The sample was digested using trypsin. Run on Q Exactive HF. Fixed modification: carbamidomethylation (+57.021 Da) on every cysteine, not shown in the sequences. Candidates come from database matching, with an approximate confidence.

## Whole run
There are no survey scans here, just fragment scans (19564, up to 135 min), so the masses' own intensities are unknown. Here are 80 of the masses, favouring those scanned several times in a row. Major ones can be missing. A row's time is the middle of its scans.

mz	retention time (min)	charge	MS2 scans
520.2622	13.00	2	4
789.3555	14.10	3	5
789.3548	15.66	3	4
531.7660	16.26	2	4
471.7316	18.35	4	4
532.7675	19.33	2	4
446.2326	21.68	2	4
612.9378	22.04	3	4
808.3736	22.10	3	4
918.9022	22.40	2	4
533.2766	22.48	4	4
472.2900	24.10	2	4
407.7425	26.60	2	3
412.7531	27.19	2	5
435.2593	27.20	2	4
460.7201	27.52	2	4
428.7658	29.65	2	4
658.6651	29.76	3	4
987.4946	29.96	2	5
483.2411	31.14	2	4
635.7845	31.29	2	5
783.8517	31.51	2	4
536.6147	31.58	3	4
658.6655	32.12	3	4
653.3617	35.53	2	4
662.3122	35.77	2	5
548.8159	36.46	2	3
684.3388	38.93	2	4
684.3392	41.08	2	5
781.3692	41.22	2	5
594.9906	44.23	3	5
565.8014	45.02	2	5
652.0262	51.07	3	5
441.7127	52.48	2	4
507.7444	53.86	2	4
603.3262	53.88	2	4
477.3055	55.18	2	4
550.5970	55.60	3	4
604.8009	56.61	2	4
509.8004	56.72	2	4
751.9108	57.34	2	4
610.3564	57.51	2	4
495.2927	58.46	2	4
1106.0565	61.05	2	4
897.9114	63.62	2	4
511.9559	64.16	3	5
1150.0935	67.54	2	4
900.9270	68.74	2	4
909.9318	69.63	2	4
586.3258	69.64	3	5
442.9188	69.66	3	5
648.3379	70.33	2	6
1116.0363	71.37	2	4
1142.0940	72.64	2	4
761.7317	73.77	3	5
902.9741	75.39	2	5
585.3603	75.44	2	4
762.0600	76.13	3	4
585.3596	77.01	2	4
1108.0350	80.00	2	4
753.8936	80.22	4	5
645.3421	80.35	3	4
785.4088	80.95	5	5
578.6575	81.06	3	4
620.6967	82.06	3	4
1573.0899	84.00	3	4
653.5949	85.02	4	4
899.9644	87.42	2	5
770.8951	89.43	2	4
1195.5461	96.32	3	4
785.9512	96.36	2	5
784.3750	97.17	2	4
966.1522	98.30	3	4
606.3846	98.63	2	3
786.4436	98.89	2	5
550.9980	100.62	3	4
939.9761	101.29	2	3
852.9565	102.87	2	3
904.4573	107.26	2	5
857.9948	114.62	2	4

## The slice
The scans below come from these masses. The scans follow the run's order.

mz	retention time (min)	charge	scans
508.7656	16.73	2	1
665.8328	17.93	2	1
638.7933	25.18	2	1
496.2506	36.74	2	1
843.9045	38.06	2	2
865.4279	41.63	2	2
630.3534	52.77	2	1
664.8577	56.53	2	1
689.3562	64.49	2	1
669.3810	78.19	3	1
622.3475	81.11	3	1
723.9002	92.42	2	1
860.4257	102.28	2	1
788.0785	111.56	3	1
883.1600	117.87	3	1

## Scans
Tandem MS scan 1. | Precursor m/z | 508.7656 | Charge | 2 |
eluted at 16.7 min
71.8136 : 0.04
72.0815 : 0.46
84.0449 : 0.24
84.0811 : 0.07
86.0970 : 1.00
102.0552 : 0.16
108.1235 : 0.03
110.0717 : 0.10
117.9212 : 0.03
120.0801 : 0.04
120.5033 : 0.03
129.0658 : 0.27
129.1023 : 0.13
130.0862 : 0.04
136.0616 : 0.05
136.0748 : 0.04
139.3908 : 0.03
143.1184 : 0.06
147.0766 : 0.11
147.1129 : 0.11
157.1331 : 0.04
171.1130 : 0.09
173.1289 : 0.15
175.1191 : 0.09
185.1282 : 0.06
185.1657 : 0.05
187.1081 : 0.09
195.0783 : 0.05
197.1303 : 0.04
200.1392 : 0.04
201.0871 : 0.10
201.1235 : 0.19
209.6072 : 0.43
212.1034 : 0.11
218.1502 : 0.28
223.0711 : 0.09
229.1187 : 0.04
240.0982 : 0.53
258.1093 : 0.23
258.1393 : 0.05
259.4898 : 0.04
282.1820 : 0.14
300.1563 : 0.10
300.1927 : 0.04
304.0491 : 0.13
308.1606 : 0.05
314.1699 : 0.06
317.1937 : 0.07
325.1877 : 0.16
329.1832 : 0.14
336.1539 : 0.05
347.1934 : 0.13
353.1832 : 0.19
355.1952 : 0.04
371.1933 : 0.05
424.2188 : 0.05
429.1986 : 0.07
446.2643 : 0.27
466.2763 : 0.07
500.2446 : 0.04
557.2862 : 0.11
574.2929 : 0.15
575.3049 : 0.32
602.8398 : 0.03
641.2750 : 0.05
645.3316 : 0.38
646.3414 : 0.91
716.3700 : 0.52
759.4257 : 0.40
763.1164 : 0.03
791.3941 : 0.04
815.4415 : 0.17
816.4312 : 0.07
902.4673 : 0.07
Best hit: EQIAEVEAK
Probability: 99%
Lower-ranked matches: nothing close
Peak identities: y1+ +K 147.1129, y2+ +A 218.1502, y3+ +E 347.1934, y4+ +V 446.2643, y5+ +E 575.3049, y6+ +A 646.3414, y7+ +I 759.4257, b2+ +EQ 258.1093, b3+ +I 371.1933, y1-H2O+ 129.1023, y1-NH3+ 130.0862, y2-H2O+ 200.1392, y2-NH3+ 201.1235, y3-H2O+ 329.1832, b2-H2O+ 240.0982, b3-H2O+ 353.1832, b4-H2O+ 424.2188, a1+ 102.0552, internal IA-CO 157.1331, internal IA 185.1282, internal AE 201.0871, internal EV 229.1187, internal AEV 300.1563, internal IAE 314.1699, internal AEVE 429.1986, V immonium 72.0815, E-H2O immonium 84.0449, K-NH3 immonium 84.0811, L/I immonium 86.0970
Probably mixed in: LSVAAQEAAR (2+), giving y1+ 175.1191, b3+ 300.1927, y3+ 317.1937, y5+ 574.2929, y6+ 645.3316, y7+ 716.3700, y8+ 815.4415, y9+ 902.4673

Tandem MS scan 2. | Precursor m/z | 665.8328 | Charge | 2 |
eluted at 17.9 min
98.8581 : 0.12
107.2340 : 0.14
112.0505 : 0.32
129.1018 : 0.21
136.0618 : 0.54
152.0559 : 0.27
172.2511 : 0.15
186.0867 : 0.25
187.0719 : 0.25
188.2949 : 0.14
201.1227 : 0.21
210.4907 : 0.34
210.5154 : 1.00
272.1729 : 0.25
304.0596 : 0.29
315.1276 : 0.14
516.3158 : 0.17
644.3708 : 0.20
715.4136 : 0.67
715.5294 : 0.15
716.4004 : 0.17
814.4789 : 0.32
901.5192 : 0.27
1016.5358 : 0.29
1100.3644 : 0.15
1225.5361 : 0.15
Best hit: GAGEDSVAQAAVQK
Probability: 99%
Lower-ranked matches: nothing close
Peak identities: y5+ 516.3158, y6+ +Q 644.3708, y7+ +A 715.4136, y8+ +V 814.4789, y9+ +S 901.5192, y10+ +D 1016.5358, b3+ +GAG 186.0867, b4+ +E 315.1276, y1-H2O+ 129.1018

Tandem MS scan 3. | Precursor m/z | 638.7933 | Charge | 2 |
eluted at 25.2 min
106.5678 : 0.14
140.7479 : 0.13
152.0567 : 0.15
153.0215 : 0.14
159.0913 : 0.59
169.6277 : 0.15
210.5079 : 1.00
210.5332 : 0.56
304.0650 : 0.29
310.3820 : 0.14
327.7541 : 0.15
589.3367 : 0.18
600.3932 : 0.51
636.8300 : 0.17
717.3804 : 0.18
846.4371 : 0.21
Best hit: DEWEQVNTQK
Probability: 90%
Lower-ranked matches: nothing close
Peak identities: y5+ 589.3367, y6+ +Q 717.3804, y7+ +E 846.4371, W immonium 159.0913

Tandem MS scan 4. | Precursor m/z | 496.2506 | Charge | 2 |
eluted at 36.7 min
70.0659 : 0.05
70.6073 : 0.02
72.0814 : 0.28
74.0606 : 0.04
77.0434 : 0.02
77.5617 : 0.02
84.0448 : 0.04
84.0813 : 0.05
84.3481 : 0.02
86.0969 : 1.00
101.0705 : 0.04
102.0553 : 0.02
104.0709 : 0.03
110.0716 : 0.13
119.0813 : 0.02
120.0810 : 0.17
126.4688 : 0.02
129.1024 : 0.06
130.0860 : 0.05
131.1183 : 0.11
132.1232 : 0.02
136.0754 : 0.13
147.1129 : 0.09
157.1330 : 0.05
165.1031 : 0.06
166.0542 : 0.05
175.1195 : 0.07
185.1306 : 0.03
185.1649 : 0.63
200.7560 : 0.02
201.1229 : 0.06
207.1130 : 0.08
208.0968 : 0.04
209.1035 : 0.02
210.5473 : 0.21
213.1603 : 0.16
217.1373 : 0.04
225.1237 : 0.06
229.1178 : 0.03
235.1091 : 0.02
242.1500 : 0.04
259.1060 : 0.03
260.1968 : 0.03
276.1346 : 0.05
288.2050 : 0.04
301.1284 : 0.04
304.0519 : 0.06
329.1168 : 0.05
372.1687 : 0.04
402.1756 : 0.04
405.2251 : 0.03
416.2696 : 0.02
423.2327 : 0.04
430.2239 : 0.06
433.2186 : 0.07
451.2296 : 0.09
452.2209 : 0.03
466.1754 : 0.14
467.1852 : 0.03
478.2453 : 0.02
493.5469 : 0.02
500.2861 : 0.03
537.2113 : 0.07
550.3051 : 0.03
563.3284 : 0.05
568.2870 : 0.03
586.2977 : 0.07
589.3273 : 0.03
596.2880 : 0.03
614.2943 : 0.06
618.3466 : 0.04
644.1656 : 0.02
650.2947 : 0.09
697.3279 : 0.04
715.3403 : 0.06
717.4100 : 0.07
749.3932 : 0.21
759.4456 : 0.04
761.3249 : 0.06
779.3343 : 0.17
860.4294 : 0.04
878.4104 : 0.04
Best hit: LVELAHYM(ox)
Probability: 99%
Lower-ranked matches: nothing close
Peak identities: y1+ +M(ox) 166.0542, y2+ +Y 329.1168, y3+ +H 466.1754, y4+ +A 537.2113, y5+ +L 650.2947, y6+ +E 779.3343, y7+ +V 878.4104, b2+ +LV 213.1603, y3-CH4SO+ 402.1756, y5-CH4SO+ 586.2977, y6-CH4SO+ 715.3403, y6-H2O+ 761.3249, a2+ 185.1649, internal VE-CO 201.1229, internal AH 209.1035, internal VE 229.1178, internal HY 301.1284, internal AHY 372.1687, internal ELAH 451.2296, V immonium 72.0814, E-H2O immonium 84.0448, L/I immonium 86.0969, E immonium 102.0553, H immonium 110.0716, Y immonium 136.0754

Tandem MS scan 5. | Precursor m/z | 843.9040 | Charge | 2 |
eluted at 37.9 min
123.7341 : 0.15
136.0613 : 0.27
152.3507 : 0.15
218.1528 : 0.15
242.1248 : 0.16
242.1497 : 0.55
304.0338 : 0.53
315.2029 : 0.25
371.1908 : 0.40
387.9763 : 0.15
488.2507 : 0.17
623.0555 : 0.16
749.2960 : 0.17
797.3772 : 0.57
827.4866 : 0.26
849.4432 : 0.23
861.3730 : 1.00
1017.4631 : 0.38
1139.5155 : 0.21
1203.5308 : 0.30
Best hit: LQELGEGVPM(ox)EPSER
Probability: 90%
Lower-ranked matches: nothing close
Peak identities: y4+ 488.2507, y7+ +PM(ox)E 861.3730, y9+ +GV 1017.4631, y11+ +GE 1203.5308, b2+ +LQ 242.1497, b3+ +E 371.1908, y7-CH4SO+ 797.3772

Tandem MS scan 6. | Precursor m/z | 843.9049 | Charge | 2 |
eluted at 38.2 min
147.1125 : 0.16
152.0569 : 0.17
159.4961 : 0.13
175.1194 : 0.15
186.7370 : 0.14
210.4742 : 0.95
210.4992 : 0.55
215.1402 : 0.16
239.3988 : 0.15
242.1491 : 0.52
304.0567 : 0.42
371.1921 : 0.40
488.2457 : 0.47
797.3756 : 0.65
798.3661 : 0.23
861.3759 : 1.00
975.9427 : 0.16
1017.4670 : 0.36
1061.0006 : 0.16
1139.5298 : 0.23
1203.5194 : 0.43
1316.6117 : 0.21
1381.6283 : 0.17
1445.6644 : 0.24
The same precursor as scan 5 and at about the same time. Recurring here: that scan's b2+, b3+, y4+, y7+, y9+ and y11+.
Best hit: LQELGEGVPM(ox)EPSER
Probability: 99%
Lower-ranked matches: nothing close
Peak identities: y1+ +R 175.1194, y4+ +PSE 488.2457, y7+ +PM(ox)E 861.3759, y9+ +GV 1017.4670, y11+ +GE 1203.5194, y12+ +L 1316.6117, y13+ +E 1445.6644, b2+ +LQ 242.1491, b3+ +E 371.1921, y7-CH4SO+ 797.3756, y11-CH4SO+ 1139.5298

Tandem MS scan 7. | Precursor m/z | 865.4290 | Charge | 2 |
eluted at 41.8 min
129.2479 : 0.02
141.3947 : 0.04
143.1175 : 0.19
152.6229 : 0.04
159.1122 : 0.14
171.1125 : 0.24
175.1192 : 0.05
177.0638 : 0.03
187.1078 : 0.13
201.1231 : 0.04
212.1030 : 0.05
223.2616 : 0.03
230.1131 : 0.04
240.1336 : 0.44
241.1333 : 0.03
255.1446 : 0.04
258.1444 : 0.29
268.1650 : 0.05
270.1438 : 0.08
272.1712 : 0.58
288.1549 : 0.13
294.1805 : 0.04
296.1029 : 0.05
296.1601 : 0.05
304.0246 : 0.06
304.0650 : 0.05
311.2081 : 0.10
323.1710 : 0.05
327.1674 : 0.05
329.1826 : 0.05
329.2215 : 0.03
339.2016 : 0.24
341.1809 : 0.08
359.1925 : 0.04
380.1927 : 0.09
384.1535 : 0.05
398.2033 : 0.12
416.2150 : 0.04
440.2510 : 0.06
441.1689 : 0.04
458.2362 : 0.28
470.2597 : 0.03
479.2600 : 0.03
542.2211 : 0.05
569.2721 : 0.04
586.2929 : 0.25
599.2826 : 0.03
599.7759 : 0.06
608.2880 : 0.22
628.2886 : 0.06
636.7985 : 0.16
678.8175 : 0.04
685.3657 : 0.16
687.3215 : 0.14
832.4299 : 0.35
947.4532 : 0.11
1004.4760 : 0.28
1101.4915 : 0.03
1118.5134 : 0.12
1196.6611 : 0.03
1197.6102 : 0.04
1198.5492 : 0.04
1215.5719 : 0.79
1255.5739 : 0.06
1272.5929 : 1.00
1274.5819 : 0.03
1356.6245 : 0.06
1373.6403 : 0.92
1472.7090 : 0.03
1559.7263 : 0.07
Best hit: AVSVTGPNGDFVQGEPR
Probability: 99%
Lower-ranked matches: nothing close
Peak identities: y1+ +R 175.1192, y2+ +P 272.1712, y4+ +GE 458.2362, y5+ +Q 586.2929, y6+ +V 685.3657, y7+ +F 832.4299, y8+ +D 947.4532, y9+ +G 1004.4760, y10+ +N 1118.5134, y11+ +P 1215.5719, y11++ 608.2880, y12+ +G 1272.5929, y12++ 636.7985, y13+ +T 1373.6403, y13++ 687.3215, y14+ +V 1472.7090, b2+ +AV 171.1125, b3+ +S 258.1444, y2-NH3+ 255.1446, y5-NH3+ 569.2721, y10-NH3+ 1101.4915, y11-NH3+ 1198.5492, y11-H2O++ 599.2826, y11-NH3++ 599.7759, y12-NH3++ 628.2886, y13-NH3+ 1356.6245, y13-NH3++ 678.8175, b3-H2O+ 240.1336, b4-H2O+ 339.2016, b5-H2O+ 440.2510, a2+ 143.1175, internal VS-CO 159.1122, internal VS 187.1078, internal VT 201.1231, internal PN 212.1030, internal SVT-H2O 270.1438, internal SVT 288.1549, internal PNGD 384.1535

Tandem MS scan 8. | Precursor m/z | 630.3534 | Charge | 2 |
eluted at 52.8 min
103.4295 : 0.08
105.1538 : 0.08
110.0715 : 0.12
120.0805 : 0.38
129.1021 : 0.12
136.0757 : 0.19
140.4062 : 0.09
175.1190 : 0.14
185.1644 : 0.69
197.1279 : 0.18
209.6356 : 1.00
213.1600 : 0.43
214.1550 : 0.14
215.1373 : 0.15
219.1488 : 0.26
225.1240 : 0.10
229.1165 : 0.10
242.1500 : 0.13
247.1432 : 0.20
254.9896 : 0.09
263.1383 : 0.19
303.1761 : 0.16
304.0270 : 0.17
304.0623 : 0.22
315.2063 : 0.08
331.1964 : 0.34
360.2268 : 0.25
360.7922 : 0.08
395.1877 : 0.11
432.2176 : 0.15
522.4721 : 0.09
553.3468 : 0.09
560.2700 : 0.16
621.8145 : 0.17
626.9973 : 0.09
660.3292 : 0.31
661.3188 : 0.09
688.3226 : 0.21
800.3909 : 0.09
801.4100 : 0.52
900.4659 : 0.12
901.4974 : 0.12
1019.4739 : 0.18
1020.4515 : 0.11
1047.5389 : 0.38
Best hit: LVFVIQNDPSK
Probability: 99%
Lower-ranked matches: nothing close
Peak identities: y3+ +PSK 331.1964, y5+ +ND 560.2700, y6+ +Q 688.3226, y7+ +I 801.4100, y8+ +V 900.4659, y9+ +F 1047.5389, b2+ +LV 213.1600, b3+ +F 360.2268, y1-H2O+ 129.1021, a2+ 185.1644, F immonium 120.0805

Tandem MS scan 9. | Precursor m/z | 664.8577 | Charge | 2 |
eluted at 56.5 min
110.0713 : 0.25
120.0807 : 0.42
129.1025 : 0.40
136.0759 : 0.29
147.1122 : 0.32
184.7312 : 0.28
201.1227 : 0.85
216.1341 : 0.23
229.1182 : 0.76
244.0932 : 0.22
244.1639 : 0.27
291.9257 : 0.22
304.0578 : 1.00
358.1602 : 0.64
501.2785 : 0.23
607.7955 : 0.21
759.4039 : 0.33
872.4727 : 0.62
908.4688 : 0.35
Best hit: DLEVLQDQLQK
Probability: 99%
Lower-ranked matches: nothing close
Peak identities: y1+ +K 147.1122, y6+ 759.4039, y7+ +L 872.4727, b2+ +DL 229.1182, b3+ +E 358.1602, y1-H2O+ 129.1025, a2+ 201.1227, internal QD 244.0932

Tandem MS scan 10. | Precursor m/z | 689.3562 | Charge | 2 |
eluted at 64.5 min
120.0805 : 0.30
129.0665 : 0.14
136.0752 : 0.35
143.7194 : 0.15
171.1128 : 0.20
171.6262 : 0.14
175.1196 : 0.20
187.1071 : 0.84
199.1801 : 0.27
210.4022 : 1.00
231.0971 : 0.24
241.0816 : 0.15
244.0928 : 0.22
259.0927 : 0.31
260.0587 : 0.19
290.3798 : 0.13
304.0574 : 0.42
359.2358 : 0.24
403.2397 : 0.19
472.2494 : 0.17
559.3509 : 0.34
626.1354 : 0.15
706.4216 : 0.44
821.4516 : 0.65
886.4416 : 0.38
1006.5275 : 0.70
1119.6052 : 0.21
Best hit: EELGQDFTVALR
Probability: 99%
Lower-ranked matches: nothing close
Peak identities: y1+ +R 175.1196, y3+ +AL 359.2358, y5+ +TV 559.3509, y6+ +F 706.4216, y7+ +D 821.4516, y9+ +GQ 1006.5275, y10+ +L 1119.6052, b2+ +EE 259.0927, b2-H2O+ 241.0816, a2+ 231.0971, internal LG 171.1128, internal QD 244.0928, F immonium 120.0805

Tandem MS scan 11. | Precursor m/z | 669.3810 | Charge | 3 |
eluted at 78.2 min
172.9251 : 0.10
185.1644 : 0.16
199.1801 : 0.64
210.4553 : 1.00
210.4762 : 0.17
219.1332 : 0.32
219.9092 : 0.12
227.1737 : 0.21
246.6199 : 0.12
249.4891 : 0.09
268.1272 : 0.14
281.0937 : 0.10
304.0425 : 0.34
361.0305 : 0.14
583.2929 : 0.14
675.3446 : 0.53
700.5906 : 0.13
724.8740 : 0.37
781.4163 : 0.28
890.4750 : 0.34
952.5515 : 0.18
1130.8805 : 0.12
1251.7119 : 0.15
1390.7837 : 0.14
Best hit: ILPSTSGVEAVHRLDVLSL
Probability: 60%
Lower-ranked matches: nothing close
Peak identities: y2+ +SL 219.1332, y8+ 952.5515, y11+ +EAV 1251.7119, y17++ 890.4750, b2+ +IL 227.1737, y13-NH3+ 1390.7837, a2+ 199.1801

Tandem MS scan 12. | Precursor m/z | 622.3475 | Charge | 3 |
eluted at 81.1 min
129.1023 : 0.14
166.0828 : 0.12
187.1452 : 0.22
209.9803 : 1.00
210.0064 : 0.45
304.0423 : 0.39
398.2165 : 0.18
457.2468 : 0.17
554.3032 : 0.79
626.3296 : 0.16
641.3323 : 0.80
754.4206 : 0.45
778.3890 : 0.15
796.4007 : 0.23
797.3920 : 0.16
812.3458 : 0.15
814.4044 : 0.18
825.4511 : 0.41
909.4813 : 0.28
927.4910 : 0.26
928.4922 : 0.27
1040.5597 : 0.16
Best hit: LFHLDSTLLALSPNAPR
Probability: 99%
Lower-ranked matches: nothing close
Peak identities: y4+ 457.2468, y5+ +P 554.3032, y6+ +S 641.3323, y7+ +L 754.4206, y8+ +A 825.4511, b3+ +LFH 398.2165, b5+ +LD 626.3296, b7+ +ST 814.4044, b8+ +L 927.4910, b9+ +L 1040.5597, b7-H2O+ 796.4007, b8-H2O+ 909.4813, b8+ M+1 928.4922

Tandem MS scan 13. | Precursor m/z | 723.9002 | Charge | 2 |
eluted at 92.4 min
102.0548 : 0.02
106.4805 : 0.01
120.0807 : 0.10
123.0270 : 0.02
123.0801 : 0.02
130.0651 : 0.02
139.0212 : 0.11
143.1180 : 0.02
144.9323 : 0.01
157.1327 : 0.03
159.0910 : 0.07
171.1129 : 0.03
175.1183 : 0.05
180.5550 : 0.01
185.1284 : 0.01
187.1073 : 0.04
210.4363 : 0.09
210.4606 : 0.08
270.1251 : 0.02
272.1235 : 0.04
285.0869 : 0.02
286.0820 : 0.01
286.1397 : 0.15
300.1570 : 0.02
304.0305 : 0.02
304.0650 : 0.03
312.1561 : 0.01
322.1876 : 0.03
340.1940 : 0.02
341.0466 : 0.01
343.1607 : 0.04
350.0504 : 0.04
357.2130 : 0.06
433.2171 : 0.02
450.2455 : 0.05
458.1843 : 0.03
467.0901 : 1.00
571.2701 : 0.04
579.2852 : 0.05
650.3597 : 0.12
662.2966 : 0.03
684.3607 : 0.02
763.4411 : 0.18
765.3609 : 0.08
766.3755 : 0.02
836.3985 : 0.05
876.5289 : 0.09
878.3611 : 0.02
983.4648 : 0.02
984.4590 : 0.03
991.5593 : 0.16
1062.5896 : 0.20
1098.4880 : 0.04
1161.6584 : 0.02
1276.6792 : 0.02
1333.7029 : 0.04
Best hit: IGDVADILSIQFR
Probability: 99%
Lower-ranked matches: nothing close
Peak identities: y1+ +R 175.1183, y2+ +F 322.1876, y3+ +Q 450.2455, y5+ +SI 650.3597, y6+ +L 763.4411, y7+ +I 876.5289, y8+ +D 991.5593, y9+ +A 1062.5896, y10+ +V 1161.6584, y11+ +D 1276.6792, y12+ +G 1333.7029, b2+ +IG 171.1129, b3+ +D 286.1397, b6+ +VAD 571.2701, b7+ +I 684.3607, y3-NH3+ 433.2171, a2+ 143.1180, internal GDV 272.1235, internal ADI 300.1570, internal GDVA 343.1607, F immonium 120.0807

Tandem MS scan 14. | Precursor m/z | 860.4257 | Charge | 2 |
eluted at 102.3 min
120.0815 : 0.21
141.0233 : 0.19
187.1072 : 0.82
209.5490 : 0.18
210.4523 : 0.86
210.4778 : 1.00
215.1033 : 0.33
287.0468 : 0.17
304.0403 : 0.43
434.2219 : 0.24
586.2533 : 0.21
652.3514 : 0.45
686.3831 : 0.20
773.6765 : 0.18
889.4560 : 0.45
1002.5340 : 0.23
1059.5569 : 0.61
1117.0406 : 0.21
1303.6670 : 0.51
Best hit: DVSDPFGLDNLLSEAK
Probability: 90%
Lower-ranked matches: nothing close
Peak identities: y4+ 434.2219, y8+ 889.4560, y9+ +L 1002.5340, y10+ +G 1059.5569, y12+ +PF 1303.6670, y12++ 652.3514, b2+ +DV 215.1033, a2+ 187.1072, F immonium 120.0815

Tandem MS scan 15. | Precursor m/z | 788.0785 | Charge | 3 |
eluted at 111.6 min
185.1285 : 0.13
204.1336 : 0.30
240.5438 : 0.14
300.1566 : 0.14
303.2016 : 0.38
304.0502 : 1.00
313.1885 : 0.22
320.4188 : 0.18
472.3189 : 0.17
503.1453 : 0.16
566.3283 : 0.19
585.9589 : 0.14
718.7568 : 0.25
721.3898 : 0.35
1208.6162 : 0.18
Best hit: ALQASLAADAELTADTVSM(ox)AIVGK
Probability: 90%
Lower-ranked matches: nothing close
Peak identities: y2+ +GK 204.1336, y3+ +V 303.2016, y7+ 721.3898, y12+ 1208.6162, b2+ +AL 185.1285, b3+ +Q 313.1885, b6-H2O+ 566.3283

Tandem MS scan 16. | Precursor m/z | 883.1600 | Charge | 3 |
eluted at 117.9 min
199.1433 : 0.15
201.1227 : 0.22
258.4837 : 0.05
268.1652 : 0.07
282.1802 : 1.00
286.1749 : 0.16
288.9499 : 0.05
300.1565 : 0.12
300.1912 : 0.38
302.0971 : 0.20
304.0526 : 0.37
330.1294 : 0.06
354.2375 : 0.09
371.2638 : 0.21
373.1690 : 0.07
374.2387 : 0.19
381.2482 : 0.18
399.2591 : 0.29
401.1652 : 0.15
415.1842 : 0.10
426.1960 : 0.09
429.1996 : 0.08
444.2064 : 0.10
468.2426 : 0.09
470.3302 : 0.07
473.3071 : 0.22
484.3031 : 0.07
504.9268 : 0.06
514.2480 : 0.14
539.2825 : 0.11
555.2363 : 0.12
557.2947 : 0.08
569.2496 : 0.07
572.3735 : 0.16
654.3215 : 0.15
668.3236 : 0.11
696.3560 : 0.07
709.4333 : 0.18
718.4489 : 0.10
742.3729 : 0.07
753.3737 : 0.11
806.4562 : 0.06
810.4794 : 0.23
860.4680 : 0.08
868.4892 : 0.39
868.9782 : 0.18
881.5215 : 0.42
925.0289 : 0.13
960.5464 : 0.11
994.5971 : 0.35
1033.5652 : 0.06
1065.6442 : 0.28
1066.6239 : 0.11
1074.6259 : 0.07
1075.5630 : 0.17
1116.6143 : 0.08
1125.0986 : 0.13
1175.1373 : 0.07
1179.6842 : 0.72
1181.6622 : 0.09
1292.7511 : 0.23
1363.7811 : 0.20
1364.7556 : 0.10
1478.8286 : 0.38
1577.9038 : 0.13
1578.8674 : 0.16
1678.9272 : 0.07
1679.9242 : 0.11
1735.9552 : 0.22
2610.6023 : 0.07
Best hit: LSVVVDDALGTVDAINALATHVVGAVK
Probability: 99%
Lower-ranked matches: nothing close
Peak identities: y4+ 374.2387, y5+ +V 473.3071, y6+ +V 572.3735, y7+ +H 709.4333, y8+ +T 810.4794, y9+ +A 881.5215, y10+ +L 994.5971, y11+ +A 1065.6442, y12+ +N 1179.6842, y13+ +I 1292.7511, y14+ +A 1363.7811, y15+ +D 1478.8286, y16+ +V 1577.9038, y17+ +T 1678.9272, y18+ +G 1735.9552, y18++ 868.4892, y19++ +L 925.0289, y20++ +A 960.5464, y22++ +DD 1075.5630, y23++ +V 1125.0986, b2+ +LS 201.1227, b3+ +V 300.1912, b4+ +V 399.2591, b3-H2O+ 282.1802, b4-H2O+ 381.2482, a4+ 371.2638, internal VV 199.1433, internal SVV-H2O 268.1652, internal SVV 286.1749, internal DAL 300.1565, internal DDA 302.0971, internal VDD 330.1294, internal GTVD 373.1690, internal VDDA 401.1652, internal DDAL 415.1842, internal VVDD 429.1996, y17+ M+1 1679.9242

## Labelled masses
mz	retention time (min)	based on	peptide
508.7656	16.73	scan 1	EQIAEVEAK
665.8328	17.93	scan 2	GAGEDSVAQAAVQK
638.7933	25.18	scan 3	DEWEQVNTQK
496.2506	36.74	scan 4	LVELAHYM(ox)
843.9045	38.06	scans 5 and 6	LQELGEGVPM(ox)EPSER
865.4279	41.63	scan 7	AVSVTGPNGDFVQGEPR
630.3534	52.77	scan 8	LVFVIQNDPSK
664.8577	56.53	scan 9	DLEVLQDQLQK
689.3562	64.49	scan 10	EELGQDFTVALR
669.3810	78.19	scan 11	ILPSTSGVEAVHRLDVLSL (uncertain)
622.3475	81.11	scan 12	LFHLDSTLLALSPNAPR
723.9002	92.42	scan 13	IGDVADILSIQFR
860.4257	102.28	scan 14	DVSDPFGLDNLLSEAK
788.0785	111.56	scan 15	ALQASLAADAELTADTVSM(ox)AIVGK
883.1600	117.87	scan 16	LSVVVDDALGTVDAINALATHVVGAVK